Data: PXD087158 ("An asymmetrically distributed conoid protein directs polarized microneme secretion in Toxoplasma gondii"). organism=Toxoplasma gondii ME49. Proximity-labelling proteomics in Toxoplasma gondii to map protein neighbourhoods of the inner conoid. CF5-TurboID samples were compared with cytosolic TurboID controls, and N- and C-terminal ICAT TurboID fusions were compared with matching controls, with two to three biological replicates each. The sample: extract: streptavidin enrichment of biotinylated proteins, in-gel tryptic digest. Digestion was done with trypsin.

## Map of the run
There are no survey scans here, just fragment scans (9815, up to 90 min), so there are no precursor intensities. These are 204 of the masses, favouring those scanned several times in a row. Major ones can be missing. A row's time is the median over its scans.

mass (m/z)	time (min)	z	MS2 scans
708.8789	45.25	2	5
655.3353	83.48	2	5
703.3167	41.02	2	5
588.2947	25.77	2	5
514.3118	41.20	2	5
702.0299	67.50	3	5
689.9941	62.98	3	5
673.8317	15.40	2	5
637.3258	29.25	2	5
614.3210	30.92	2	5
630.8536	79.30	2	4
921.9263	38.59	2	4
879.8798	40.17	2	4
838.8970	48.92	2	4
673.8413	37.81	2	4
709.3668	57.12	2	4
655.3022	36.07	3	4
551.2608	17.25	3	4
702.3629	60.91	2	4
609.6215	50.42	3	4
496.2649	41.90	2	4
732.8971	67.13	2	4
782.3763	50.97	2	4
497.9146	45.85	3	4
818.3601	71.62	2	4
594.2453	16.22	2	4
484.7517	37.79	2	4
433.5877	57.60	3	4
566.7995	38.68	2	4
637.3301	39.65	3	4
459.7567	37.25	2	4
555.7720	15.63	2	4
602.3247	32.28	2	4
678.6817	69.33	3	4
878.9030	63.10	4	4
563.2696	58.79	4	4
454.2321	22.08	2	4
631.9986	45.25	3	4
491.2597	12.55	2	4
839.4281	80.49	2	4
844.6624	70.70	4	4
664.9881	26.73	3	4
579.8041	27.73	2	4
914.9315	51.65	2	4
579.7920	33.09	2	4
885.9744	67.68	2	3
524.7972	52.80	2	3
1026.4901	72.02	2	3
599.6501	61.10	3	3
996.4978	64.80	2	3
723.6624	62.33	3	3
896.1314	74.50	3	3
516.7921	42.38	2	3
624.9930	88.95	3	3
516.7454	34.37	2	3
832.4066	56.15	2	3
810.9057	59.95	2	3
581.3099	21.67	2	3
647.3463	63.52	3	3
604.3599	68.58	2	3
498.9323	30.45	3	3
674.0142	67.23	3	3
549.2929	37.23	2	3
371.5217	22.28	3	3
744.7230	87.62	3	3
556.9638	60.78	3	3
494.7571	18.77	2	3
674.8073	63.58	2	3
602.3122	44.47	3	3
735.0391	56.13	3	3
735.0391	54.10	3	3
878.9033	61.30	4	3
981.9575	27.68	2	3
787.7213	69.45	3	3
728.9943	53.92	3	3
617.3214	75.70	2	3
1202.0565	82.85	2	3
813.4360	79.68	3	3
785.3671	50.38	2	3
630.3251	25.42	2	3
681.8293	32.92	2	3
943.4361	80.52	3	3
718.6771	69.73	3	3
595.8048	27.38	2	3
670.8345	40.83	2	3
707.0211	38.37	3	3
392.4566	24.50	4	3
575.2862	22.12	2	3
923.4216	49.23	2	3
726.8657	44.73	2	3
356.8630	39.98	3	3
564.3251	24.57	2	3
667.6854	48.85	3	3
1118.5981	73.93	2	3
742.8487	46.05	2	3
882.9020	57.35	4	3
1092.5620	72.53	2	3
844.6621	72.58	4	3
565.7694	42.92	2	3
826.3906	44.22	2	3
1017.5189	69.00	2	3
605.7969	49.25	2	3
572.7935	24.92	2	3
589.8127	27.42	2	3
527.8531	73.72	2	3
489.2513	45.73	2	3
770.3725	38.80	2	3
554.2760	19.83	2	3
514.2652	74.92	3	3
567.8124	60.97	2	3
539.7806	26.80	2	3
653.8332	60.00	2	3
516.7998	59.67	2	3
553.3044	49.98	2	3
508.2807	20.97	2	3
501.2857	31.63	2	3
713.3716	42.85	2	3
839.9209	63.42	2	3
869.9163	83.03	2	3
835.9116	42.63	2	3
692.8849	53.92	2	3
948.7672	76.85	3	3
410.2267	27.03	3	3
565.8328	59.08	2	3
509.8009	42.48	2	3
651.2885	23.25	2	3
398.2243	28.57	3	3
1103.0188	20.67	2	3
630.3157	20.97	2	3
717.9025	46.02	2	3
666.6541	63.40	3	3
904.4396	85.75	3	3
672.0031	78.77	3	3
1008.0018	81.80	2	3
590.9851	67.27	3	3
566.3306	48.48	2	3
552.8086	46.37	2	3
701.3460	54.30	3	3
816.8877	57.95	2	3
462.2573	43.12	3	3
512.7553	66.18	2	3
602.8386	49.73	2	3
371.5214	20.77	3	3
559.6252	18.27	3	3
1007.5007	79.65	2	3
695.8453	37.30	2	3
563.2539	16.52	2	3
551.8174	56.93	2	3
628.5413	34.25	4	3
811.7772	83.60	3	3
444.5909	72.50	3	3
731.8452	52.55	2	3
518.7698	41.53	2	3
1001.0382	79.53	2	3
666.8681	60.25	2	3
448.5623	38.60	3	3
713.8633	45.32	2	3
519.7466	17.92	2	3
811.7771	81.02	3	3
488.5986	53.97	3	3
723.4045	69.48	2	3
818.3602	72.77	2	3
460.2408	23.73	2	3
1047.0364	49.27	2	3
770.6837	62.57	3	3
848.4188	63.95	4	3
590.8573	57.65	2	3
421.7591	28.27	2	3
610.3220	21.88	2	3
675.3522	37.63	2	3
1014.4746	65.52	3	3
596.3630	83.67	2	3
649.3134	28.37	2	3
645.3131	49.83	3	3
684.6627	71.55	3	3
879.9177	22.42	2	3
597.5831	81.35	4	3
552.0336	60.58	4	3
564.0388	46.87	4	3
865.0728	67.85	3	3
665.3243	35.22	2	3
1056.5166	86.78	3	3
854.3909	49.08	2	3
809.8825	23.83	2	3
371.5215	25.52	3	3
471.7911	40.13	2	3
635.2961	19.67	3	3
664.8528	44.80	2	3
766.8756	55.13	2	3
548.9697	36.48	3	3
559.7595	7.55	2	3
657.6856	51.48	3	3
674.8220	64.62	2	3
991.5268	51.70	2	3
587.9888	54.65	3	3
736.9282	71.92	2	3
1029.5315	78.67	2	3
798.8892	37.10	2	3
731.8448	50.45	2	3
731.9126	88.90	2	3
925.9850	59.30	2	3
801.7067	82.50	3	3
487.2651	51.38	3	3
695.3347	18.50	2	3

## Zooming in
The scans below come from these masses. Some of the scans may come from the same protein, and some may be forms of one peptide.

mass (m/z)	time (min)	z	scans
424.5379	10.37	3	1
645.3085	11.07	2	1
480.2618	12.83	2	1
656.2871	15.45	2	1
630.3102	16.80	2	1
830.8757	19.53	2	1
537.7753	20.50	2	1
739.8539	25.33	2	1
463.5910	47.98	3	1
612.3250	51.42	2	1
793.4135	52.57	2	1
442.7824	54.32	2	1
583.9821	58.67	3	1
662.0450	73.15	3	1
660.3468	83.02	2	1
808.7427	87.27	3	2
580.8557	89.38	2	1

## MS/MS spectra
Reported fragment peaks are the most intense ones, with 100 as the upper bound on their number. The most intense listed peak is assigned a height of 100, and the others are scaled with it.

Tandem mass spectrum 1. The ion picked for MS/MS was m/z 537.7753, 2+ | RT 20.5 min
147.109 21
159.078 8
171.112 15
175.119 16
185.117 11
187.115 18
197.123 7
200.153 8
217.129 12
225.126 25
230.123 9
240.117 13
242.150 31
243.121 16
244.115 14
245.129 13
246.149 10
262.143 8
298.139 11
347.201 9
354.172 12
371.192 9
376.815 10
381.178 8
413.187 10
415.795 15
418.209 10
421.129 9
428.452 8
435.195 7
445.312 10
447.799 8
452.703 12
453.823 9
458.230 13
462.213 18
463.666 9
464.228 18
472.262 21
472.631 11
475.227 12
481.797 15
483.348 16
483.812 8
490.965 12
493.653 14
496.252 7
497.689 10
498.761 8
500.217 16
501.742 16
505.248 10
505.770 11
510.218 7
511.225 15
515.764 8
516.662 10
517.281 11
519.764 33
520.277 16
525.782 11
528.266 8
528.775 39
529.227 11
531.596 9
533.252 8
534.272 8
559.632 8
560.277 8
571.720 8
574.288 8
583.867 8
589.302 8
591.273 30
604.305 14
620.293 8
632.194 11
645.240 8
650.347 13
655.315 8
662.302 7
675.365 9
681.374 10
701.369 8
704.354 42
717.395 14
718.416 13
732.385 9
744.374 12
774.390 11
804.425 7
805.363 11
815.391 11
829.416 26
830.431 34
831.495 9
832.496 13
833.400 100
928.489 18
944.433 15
Leading candidate: LQELEDTAR, high, 99%
Protein: Myb family DNA-binding domain-containing protein (TGME49_321450, S8FBK3)
Peaks accounted for: 833.400 y7, 704.354 y6, 528.775 p-H2O++, 242.150 b2, 591.273 y5, 225.126 b2-NH3, 175.119 y1, 944.433 y8-NH3, 815.391 y7-H2O, 347.201 y3, 371.192 b3

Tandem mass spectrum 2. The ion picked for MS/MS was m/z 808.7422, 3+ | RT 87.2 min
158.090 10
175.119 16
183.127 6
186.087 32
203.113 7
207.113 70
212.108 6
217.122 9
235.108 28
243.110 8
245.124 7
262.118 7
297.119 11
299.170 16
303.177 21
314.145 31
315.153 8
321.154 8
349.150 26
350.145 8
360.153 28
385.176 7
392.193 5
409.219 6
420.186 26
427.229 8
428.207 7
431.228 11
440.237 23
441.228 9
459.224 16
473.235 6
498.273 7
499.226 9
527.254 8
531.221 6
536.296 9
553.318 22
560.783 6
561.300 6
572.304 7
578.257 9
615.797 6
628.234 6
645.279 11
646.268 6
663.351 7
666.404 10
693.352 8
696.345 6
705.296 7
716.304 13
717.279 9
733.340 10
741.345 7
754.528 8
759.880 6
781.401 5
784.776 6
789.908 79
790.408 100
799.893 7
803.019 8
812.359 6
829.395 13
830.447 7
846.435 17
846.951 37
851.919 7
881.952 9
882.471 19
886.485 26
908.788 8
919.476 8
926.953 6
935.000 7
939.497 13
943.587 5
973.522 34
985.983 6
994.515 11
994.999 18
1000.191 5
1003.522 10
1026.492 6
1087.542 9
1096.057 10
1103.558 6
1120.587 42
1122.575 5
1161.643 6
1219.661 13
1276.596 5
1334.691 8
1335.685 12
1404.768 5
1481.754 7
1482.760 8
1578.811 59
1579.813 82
Leading candidate: SFNAQNALPFDVFSGYLLHQR, high, 99%
Protein: Myb family DNA-binding domain-containing protein (TGME49_321450, S8FBK3)
Peaks accounted for: 790.408 y13++ 13C, 1579.813 y13 13C, 789.908 y13++, 207.113 a2, 1578.811 y13, 1120.587 y9, 973.522 y8, 186.087 internal-NA, 314.145 internal-NAQ, 360.153 internal-PFD, 235.108 b2, 420.186 b4, 349.150 b3, 886.485 y7, 440.237 y3, 553.318 y4, 303.177 y2, 299.170 internal-NAL, 175.119 y1, 459.224 internal-PFDV, 716.304 b7-NH3, 829.395 b8-NH3, 1219.661 y10, 1335.685 y11 13C, 994.515 y17-NH3++, 666.404 y5, 158.090 y1-NH3, 536.296 y4-NH3, 1482.760 y12 13C, 427.229 internal-QNAL, 243.110 internal-QN, 1334.691 y11, 321.154 a3, 1481.754 y12, 262.118 internal-FN, 212.108 y3-NH3++, 1103.558 y9-NH3, 531.221 b5-NH3, 392.193 a4, 781.401 y13-NH3++

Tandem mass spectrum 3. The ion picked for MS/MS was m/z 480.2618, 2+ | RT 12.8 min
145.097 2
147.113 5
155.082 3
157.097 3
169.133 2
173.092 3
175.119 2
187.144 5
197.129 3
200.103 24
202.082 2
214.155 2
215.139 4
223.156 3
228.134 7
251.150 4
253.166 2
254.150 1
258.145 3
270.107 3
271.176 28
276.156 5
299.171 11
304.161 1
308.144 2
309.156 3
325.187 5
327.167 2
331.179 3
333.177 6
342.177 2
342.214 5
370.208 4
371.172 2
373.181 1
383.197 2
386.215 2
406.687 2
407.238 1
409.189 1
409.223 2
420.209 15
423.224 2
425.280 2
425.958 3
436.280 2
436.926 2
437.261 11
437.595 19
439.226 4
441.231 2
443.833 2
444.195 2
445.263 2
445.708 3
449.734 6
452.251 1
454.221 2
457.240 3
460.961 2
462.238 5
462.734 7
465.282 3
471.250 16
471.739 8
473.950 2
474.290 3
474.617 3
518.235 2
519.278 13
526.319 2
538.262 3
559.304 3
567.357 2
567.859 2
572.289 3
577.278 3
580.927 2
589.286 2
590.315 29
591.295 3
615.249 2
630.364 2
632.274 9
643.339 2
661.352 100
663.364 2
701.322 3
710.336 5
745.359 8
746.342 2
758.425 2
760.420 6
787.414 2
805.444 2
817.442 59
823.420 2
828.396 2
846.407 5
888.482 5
Leading candidate: AAGVAAVSGEK, high, 99%
Protein: Myb family DNA-binding domain-containing protein (TGME49_321450, S8FBK3)
Peaks accounted for: 661.352 y7, 817.442 y9, 590.315 y6, 271.176 a4, 200.103 b3, 420.209 y4, 519.278 y5, 299.171 b4, 228.134 internal-AGV, 333.177 y3, 760.420 y8, 147.113 y1, 888.482 y10, 276.156 y2, 342.214 a5, 370.208 b5, 331.179 y7++, 157.097 internal-GV, 258.145 y2-H2O, 643.339 y7-H2O, 409.223 y9++
Another precursor seems to contribute: LTINNDNR, charge 2, m/z 480.25; its peaks: 175.119 y1, 215.139 b2, 518.235 y4, 632.274 y5, 745.359 y6, 846.407 y7

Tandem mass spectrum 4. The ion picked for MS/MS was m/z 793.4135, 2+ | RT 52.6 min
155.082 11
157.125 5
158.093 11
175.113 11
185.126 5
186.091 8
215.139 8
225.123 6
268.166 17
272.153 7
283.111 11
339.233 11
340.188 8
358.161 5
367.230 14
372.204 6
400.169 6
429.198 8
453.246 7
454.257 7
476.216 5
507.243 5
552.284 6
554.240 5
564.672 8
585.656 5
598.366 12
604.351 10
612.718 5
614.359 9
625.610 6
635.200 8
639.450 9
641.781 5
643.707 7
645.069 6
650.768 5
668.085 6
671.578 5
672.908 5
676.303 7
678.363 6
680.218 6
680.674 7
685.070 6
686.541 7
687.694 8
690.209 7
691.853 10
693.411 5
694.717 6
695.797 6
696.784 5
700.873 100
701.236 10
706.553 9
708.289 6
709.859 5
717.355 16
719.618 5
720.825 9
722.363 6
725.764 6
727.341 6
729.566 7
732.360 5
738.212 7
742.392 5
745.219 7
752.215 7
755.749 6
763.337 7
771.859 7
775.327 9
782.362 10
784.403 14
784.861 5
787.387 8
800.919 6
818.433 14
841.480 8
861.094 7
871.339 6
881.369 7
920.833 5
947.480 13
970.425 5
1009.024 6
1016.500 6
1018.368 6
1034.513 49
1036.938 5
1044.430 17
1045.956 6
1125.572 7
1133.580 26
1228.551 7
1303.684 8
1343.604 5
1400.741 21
Leading candidate: NAPGLVSETLQEATR, fairly high, 90%
Protein: Myb family DNA-binding domain-containing protein (TGME49_321450, S8FBK3)
Peaks accounted for: 700.873 y13++, 1034.513 y9, 1133.580 y10, 1400.741 y13, 268.166 internal-PGL, 818.433 y7, 784.403 p-H2O++, 947.480 y8, 158.093 a2, 1303.684 y12, 453.246 b5, 1016.500 y9-H2O

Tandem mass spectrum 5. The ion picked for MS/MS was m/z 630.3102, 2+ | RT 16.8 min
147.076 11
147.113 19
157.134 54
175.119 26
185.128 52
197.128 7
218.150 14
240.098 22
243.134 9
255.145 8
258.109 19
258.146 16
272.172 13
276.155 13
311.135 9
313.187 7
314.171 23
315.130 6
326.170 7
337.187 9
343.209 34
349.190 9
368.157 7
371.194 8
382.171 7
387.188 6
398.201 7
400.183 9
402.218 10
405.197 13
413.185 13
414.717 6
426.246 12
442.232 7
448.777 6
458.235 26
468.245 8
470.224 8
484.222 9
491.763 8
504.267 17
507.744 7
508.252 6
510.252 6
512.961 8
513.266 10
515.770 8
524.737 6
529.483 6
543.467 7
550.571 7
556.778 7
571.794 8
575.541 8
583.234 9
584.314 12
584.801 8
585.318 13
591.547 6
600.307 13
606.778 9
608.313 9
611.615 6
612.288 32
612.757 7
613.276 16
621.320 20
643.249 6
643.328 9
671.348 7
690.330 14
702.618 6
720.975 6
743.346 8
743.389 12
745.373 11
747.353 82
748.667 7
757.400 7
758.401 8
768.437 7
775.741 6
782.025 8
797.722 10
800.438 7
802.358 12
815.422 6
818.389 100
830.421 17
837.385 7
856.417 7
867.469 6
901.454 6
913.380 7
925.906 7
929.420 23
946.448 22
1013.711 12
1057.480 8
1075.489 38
Leading candidate: ALEQAGGEVEEK, high, 99%
Protein: Myb family DNA-binding domain-containing protein (TGME49_321450, S8FBK3)
Peaks accounted for: 818.389 y8, 747.353 y7, 157.134 a2, 185.128 b2, 1075.489 y10, 314.171 b3, 929.420 y9-NH3, 946.448 y9, 147.113 y1, 504.267 y4, 258.146 y2-H2O, 690.330 y6, 276.155 y2, 405.197 y3, 513.266 b5, 1057.480 y10-H2O, 371.194 internal-LEQ, 442.232 b4, 387.188 y3-H2O, 315.130 internal-AGGE

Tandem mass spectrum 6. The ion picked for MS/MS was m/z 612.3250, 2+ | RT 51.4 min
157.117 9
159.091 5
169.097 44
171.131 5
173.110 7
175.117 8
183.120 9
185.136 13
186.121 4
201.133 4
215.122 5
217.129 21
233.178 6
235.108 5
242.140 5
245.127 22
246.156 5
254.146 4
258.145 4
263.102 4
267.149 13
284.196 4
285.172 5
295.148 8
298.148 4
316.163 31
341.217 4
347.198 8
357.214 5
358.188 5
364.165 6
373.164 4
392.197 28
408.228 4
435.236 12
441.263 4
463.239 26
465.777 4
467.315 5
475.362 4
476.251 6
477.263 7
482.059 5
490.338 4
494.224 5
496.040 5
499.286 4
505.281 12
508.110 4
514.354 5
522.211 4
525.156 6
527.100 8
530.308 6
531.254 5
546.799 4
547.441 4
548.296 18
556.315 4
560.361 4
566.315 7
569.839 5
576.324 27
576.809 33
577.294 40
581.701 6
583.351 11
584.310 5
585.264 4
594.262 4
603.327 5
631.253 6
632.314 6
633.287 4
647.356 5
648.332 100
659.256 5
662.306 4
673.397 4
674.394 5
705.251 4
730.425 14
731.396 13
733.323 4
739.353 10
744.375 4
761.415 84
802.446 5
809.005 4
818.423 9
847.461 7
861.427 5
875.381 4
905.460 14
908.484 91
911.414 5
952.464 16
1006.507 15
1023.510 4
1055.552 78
Leading candidate: APFFLATETAR, high, 99%
Protein: Myb family DNA-binding domain-containing protein (TGME49_321450, S8FBK3)
Peaks accounted for: 648.332 y6, 908.484 y8, 761.415 y7, 1055.552 y9, 169.097 b2, 577.294 y5, 576.809 y10++, 316.163 b3, 392.197 internal-PFF, 576.324 b5, 463.239 b4, 245.127 internal-PF, 435.236 a4, 505.281 internal-PFFL, 175.117 y1, 476.251 y4, 647.356 b6, 246.156 y2, 408.228 internal-FFL

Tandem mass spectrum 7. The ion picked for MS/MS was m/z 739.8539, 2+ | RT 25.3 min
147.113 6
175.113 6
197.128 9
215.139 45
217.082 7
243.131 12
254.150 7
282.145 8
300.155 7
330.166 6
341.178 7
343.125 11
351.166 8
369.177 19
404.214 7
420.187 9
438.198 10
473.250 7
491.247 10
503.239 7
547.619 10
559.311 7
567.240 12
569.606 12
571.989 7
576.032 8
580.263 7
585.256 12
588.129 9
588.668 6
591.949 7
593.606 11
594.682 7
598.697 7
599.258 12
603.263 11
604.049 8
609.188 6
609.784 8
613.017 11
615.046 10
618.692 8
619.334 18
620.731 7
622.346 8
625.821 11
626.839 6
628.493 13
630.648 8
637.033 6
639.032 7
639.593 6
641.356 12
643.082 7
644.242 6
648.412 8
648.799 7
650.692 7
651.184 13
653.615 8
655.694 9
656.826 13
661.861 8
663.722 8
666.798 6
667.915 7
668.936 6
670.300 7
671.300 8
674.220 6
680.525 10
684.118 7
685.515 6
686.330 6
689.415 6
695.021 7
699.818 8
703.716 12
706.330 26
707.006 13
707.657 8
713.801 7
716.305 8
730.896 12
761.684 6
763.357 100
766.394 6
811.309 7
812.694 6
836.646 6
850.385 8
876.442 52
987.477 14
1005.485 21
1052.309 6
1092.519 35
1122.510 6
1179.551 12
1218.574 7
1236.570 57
Leading candidate: EIGSSELGSGASDAAK, high, 99%
Protein: Myb family DNA-binding domain-containing protein (TGME49_321450, S8FBK3)
Peaks accounted for: 763.357 y9, 1236.570 y14, 876.442 y10, 215.139 a2, 1092.519 y12, 706.330 y8, 1005.485 y11, 369.177 b4-H2O, 987.477 y11-H2O, 243.131 b2, 1179.551 y13, 585.256 b6-H2O, 603.263 b6, 491.247 y5, 609.784 y14-H2O++, 282.145 b3-H2O, 300.155 b3, 217.082 internal-SE, 404.214 y4, 503.239 y11++, 147.113 y1, 330.166 internal-SEL

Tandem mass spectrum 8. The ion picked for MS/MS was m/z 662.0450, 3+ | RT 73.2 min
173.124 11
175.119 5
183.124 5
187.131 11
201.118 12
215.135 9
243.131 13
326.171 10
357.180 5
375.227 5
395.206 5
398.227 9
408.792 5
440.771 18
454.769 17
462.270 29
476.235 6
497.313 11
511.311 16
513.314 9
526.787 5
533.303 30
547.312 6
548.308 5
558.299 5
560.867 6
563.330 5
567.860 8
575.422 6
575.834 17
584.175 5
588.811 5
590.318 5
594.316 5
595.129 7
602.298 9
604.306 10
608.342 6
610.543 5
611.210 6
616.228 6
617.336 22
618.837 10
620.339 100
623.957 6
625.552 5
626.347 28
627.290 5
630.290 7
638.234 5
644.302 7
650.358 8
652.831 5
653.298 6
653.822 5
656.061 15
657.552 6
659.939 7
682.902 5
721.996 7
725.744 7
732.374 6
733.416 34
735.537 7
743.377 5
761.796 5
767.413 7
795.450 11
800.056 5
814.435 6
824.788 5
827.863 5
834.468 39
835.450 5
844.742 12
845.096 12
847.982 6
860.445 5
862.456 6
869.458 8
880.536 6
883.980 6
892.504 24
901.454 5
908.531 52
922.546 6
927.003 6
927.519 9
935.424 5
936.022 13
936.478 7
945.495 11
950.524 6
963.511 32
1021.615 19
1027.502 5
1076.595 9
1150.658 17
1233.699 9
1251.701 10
Leading candidate: LSGVRPQGLLETLSASLSR, high, 99%
Protein: Myb family DNA-binding domain-containing protein (TGME49_321450, S8FBK3)
Peaks accounted for: 620.339 y6, 908.531 b9, 834.468 y8, 733.416 y7, 963.511 y9, 533.303 y5, 462.270 y4, 892.504 y17++, 1021.615 b10, 454.769 b9++, 1150.658 b11, 575.834 b11++, 511.311 b10++, 936.022 y18++, 243.131 internal-LE, 945.495 y9-H2O, 795.450 b8, 1251.701 b12, 398.227 b8++, 513.314 b5, 1076.595 y10, 1233.699 b12-H2O, 880.536 a9, 682.902 b13++, 175.119 y1

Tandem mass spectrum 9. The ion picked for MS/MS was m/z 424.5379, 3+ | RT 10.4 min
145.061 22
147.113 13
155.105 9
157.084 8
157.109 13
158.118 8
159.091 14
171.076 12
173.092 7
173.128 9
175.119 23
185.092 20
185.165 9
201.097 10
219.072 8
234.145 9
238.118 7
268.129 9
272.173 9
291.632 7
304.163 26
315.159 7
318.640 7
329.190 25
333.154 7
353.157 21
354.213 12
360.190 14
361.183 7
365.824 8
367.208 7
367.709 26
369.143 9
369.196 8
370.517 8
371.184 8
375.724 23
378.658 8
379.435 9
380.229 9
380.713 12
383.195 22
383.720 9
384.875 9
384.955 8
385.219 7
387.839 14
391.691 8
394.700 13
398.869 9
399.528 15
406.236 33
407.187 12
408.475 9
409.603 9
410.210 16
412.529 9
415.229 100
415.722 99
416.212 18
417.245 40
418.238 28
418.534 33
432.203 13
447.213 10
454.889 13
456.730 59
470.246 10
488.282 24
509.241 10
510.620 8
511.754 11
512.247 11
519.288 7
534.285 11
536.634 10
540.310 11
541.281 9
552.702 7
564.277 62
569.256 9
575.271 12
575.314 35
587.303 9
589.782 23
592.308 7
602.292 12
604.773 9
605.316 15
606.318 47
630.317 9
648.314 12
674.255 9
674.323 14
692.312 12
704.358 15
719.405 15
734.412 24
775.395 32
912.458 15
Leading candidate: GSSQHAESALER, high, 99%
Protein: Myb family DNA-binding domain-containing protein (TGME49_321450, S8FBK3)
Peaks accounted for: 564.277 y10++, 456.730 y8++, 417.245 y3, 575.314 y5, 418.534 p-H2O+++, 775.395 y7, 304.163 y2, 488.282 y4, 175.119 y1, 145.061 b2, 353.157 internal-SQH, 912.458 y8, 704.358 y6, 157.109 y1-H2O, 512.247 y9-NH3++, 511.754 y9-H2O++

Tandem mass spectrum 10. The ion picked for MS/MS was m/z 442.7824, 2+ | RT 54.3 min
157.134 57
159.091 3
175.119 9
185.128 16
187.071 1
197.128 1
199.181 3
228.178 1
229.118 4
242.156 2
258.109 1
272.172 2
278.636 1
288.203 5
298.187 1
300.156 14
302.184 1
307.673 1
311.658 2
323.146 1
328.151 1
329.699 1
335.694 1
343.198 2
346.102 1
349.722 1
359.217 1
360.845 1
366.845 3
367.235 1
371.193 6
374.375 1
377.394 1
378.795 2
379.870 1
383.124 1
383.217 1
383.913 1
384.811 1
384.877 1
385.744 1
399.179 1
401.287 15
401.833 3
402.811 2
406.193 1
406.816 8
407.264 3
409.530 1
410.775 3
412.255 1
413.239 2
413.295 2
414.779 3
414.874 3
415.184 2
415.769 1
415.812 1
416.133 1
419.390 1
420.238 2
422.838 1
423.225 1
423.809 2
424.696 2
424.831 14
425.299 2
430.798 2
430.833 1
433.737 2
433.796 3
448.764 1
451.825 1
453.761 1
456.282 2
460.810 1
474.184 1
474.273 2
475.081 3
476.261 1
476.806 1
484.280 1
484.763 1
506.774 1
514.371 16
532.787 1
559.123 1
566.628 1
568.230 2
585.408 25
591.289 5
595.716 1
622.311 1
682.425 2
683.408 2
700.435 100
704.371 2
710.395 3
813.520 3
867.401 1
Leading candidate: ALDALLLR, high, 99%
Protein: Myb family DNA-binding domain-containing protein (TGME49_321450, S8FBK3)
Peaks accounted for: 700.435 y6, 157.134 a2, 585.408 y5, 514.371 y4, 185.128 b2, 401.287 y3, 300.156 b3, 175.119 y1, 371.193 b4, 288.203 y2, 229.118 internal-LD, 407.264 y7++, 813.520 y7, 413.239 internal-LDAL, 343.198 a4, 683.408 y6-NH3, 682.425 y6-H2O, 456.282 a5, 484.280 b5, 187.071 internal-DA

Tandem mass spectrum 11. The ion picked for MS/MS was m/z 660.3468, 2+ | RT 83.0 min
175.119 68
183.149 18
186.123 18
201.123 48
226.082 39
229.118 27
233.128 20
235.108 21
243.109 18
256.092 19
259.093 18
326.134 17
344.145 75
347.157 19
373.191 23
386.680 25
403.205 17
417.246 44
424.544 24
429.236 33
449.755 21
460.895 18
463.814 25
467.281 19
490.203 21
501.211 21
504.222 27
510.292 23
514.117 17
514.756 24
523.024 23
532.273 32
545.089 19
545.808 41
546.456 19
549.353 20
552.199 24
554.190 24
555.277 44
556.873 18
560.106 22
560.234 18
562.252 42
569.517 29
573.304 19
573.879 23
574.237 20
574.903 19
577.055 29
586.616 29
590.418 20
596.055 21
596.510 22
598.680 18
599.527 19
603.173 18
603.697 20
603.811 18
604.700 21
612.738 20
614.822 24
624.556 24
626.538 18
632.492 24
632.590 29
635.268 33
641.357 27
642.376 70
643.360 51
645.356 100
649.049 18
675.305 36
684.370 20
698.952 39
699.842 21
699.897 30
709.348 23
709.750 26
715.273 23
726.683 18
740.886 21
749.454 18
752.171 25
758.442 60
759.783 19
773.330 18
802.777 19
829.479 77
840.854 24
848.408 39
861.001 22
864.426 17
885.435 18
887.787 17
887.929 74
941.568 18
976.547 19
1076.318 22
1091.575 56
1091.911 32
Leading candidate: DLDFAILDIER, high, 99%
Protein: Myb family DNA-binding domain-containing protein (TGME49_321450, S8FBK3)
Peaks accounted for: 645.356 y5, 829.479 y7, 344.145 b3, 175.119 y1, 758.442 y6, 1091.575 y9, 201.123 a2, 417.246 y3, 562.252 b5, 532.273 y4, 229.118 b2, 976.547 y8, 885.435 b8-H2O, 326.134 b3-H2O

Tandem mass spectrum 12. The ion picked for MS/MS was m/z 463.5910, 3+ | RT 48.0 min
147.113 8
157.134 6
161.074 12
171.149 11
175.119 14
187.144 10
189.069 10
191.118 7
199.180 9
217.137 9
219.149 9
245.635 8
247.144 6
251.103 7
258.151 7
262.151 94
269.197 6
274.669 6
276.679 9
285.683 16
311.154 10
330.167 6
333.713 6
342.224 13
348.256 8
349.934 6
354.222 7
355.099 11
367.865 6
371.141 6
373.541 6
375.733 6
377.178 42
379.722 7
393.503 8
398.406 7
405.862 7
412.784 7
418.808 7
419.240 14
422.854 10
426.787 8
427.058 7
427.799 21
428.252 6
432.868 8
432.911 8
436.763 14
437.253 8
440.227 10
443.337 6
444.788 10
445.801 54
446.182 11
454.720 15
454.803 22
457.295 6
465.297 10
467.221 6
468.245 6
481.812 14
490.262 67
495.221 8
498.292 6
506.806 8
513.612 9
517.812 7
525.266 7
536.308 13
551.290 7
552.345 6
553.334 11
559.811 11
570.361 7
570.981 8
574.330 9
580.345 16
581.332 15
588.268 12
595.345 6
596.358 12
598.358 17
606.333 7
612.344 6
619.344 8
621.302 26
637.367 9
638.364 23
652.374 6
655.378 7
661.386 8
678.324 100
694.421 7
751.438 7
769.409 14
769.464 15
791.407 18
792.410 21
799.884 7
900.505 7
Leading candidate: QKEVLLGMLDSR, high, 99%
Protein: Myb family DNA-binding domain-containing protein (TGME49_321450, S8FBK3)
Peaks accounted for: 678.324 y6, 262.151 y2, 490.262 y4, 377.178 y3, 621.302 y5, 791.407 y7, 598.358 b5, 580.345 b5-H2O, 581.332 b5-NH3, 175.119 y1, 311.154 y5++, 245.635 y4++, 570.361 a5, 751.438 b7-NH3, 468.245 b4-NH3, 375.733 b7-H2O++

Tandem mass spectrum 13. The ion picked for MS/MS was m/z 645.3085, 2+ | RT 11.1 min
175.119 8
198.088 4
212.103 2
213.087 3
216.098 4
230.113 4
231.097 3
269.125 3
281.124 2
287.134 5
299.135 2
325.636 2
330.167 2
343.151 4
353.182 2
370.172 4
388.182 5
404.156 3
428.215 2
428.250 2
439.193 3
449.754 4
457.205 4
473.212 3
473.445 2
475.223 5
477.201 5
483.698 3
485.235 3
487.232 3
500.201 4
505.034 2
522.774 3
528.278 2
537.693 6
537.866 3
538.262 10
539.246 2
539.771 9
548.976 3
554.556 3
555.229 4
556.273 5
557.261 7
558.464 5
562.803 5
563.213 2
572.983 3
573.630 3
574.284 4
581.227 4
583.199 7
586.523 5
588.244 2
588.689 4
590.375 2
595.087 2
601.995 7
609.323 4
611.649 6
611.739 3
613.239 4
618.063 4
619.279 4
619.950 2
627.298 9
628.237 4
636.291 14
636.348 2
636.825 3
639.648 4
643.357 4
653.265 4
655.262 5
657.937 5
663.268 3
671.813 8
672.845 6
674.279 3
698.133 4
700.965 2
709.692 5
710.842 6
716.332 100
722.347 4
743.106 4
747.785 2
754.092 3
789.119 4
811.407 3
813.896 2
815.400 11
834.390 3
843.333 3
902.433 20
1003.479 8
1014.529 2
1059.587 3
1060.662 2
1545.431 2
Leading candidate: ASQTSVPGSGQDR, high, 99%
Protein: Myb family DNA-binding domain-containing protein (TGME49_321450, S8FBK3)
Peaks accounted for: 716.332 y7, 902.433 y9, 1003.479 y10, 175.119 y1, 557.261 b6-NH3, 556.273 b6-H2O, 388.182 b4, 287.134 b3, 230.113 internal-QT, 619.279 y6, 370.172 b4-H2O, 457.205 b5-H2O, 216.098 internal-SQ, 574.284 b6, 198.088 internal-SQ-H2O, 269.125 b3-H2O, 299.135 internal-PGSG, 212.103 internal-QT-H2O

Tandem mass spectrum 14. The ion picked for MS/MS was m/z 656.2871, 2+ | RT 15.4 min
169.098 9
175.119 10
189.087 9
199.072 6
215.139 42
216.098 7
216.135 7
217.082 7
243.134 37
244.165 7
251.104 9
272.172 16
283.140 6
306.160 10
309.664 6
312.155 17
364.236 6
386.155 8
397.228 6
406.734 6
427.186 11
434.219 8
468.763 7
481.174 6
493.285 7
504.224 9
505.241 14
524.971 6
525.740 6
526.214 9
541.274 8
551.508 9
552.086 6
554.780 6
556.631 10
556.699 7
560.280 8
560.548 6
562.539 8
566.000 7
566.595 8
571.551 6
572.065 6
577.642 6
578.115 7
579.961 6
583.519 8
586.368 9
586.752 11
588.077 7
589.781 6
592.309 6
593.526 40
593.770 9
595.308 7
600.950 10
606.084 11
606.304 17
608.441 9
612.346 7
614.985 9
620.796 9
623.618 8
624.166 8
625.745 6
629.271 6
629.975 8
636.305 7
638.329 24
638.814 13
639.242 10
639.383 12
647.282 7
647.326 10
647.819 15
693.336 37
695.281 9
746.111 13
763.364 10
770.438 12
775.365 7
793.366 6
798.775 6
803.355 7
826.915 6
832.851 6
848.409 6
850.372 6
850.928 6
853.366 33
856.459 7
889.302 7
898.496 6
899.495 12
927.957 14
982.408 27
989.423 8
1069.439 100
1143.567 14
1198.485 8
Leading candidate: LESEC[+57.0215]STAQMR, high, 99%
Protein: Myb family DNA-binding domain-containing protein (TGME49_321450, S8FBK3)
Peaks accounted for: 1069.439 y9, 215.139 a2, 693.336 y6, 243.134 b2, 853.366 y7, 982.408 y8, 312.155 b3-H2O, 606.304 y5, 427.186 y7++, 175.119 y1, 306.160 y2, 526.214 y9-H2O++, 1198.485 y10, 434.219 y3, 647.282 p-H2O++

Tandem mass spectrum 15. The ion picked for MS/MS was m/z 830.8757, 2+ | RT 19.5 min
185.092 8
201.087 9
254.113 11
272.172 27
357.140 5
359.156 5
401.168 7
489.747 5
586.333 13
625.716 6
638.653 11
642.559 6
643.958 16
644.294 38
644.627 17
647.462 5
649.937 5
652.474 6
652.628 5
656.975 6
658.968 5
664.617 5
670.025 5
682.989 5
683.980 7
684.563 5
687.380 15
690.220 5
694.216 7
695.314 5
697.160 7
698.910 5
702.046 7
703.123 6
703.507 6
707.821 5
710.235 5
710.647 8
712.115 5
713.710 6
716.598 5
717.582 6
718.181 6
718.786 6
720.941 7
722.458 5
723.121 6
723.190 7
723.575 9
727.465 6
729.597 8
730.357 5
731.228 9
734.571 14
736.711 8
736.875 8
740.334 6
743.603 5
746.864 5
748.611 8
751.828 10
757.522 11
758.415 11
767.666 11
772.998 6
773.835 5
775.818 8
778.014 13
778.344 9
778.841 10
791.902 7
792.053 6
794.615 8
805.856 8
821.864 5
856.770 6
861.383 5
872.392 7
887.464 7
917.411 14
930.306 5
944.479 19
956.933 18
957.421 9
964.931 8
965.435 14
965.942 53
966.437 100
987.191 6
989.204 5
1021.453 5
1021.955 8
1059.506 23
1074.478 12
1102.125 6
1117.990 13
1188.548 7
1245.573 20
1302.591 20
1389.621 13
Leading candidate: EAASGGEDGEATGASVPR, high, 99%
Protein: Myb family DNA-binding domain-containing protein (TGME49_321450, S8FBK3)
Peaks accounted for: 272.172 y2, 1059.506 y11, 1245.573 y13, 1302.591 y14, 944.479 y10, 687.380 y7, 586.333 y6, 1389.621 y15, 254.113 b3-H2O, 758.415 y8, 201.087 b2, 887.464 y9, 1188.548 y12, 695.314 y15++, 359.156 b4, 821.864 p-H2O++

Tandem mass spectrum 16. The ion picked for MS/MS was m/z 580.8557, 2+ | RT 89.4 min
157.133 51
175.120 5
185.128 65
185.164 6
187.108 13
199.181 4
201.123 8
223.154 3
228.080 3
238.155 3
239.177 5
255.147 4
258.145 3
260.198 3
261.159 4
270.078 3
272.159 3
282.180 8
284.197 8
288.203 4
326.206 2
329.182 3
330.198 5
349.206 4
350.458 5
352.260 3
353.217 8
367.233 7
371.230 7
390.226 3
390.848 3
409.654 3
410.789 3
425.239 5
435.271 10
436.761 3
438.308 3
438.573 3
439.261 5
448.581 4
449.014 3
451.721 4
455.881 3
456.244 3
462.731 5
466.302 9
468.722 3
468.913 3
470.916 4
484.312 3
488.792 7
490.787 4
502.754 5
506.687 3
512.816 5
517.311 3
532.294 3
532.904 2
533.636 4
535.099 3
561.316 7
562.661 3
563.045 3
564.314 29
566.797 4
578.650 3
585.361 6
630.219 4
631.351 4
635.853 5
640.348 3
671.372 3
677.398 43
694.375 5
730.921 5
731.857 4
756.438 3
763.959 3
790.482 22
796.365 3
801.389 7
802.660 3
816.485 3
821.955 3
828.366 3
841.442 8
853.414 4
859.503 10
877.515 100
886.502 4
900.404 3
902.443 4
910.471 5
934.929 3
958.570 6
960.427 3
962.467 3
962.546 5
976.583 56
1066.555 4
Leading candidate: ALVSLLEFLR, high, 99%
Protein: Myb family DNA-binding domain-containing protein (TGME49_321450, S8FBK3)
Peaks accounted for: 877.515 y7, 185.128 b2, 976.583 y8, 157.133 a2, 677.398 y5, 564.314 y4, 790.482 y6, 187.108 internal-VS, 859.503 y7-H2O, 435.271 y3, 466.302 b5-H2O, 284.197 b3, 353.217 b4-H2O, 201.123 internal-SL, 488.792 y8++, 371.230 b4, 958.570 y8-H2O, 175.120 y1, 330.198 y5-H2O++, 439.261 y7++, 288.203 y2, 261.159 internal-FL, 484.312 b5

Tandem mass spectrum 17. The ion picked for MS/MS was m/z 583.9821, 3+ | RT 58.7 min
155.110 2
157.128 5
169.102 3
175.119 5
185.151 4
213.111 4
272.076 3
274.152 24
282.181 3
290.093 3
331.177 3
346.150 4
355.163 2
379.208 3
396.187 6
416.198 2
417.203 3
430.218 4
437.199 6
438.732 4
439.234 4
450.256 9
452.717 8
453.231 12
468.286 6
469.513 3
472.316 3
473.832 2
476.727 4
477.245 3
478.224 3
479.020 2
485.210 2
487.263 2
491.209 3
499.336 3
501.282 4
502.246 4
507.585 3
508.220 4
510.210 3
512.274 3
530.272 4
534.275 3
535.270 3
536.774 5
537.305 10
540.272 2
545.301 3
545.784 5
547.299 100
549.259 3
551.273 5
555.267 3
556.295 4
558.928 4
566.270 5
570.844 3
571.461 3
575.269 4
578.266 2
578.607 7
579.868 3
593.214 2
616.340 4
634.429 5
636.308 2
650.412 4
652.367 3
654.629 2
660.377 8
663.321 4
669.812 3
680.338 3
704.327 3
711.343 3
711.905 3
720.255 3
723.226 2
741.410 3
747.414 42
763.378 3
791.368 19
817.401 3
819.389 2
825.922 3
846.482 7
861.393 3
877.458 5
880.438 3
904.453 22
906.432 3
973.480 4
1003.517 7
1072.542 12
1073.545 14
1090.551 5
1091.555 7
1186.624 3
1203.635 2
Leading candidate: ALDHPEQLVSLPAGFR, high, 99%
Protein: Myb family DNA-binding domain-containing protein (TGME49_321450, S8FBK3)
Peaks accounted for: 547.299 y5, 747.414 y7, 274.152 y5++, 904.453 b8, 791.368 b7, 1073.545 b10-H2O 13C, 1072.542 b10-H2O, 660.377 y6, 846.482 y8, 1003.517 b9, 396.187 b7++, 545.784 b10++, 175.119 y1, 1090.551 b10, 536.774 b10-H2O++, 530.272 y5-NH3, 763.378 a7, 282.181 internal-LPA, 379.208 y3, 355.163 internal-PEQ, 1203.635 b11

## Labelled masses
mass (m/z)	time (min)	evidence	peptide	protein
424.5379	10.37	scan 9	GSSQHAESALER	Myb family DNA-binding domain-containing protein (S8FBK3)
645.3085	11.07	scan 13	ASQTSVPGSGQDR	Myb family DNA-binding domain-containing protein (S8FBK3)
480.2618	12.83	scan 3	AAGVAAVSGEK	Myb family DNA-binding domain-containing protein (S8FBK3)
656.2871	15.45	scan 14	LESEC[+57.0215]STAQMR	Myb family DNA-binding domain-containing protein (S8FBK3)
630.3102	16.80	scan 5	ALEQAGGEVEEK	Myb family DNA-binding domain-containing protein (S8FBK3)
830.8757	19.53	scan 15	EAASGGEDGEATGASVPR	Myb family DNA-binding domain-containing protein (S8FBK3)
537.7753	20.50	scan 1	LQELEDTAR	Myb family DNA-binding domain-containing protein (S8FBK3)
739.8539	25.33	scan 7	EIGSSELGSGASDAAK	Myb family DNA-binding domain-containing protein (S8FBK3)
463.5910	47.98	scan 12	QKEVLLGMLDSR	Myb family DNA-binding domain-containing protein (S8FBK3)
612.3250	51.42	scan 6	APFFLATETAR	Myb family DNA-binding domain-containing protein (S8FBK3)
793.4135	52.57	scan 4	NAPGLVSETLQEATR	Myb family DNA-binding domain-containing protein (S8FBK3)
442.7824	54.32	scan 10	ALDALLLR	Myb family DNA-binding domain-containing protein (S8FBK3)
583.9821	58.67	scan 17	ALDHPEQLVSLPAGFR	Myb family DNA-binding domain-containing protein (S8FBK3)
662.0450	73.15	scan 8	LSGVRPQGLLETLSASLSR	Myb family DNA-binding domain-containing protein (S8FBK3)
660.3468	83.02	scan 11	DLDFAILDIER	Myb family DNA-binding domain-containing protein (S8FBK3)
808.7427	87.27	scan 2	SFNAQNALPFDVFSGYLLHQR	Myb family DNA-binding domain-containing protein (S8FBK3)
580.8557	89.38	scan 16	ALVSLLEFLR	Myb family DNA-binding domain-containing protein (S8FBK3)

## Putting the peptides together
- Scans 1, 2, 3, 4, 5, 6, 7, 8, 9, 10, 11, 12, 13, 14, 15, 16 and 17: 17 peptides of Myb family DNA-binding domain-containing protein (TGME49_321450, S8FBK3). These scans cover residues 567-578, 942-956, 1331-1340, 2054-2064, 2267-2282, 2406-2416, 2494-2502, 2528-2559, 2765-2777, 2787-2794, 2820-2830, 2878-2907, 3020-3031, 3120-3138 and 3756-3771 of its 4221 residues.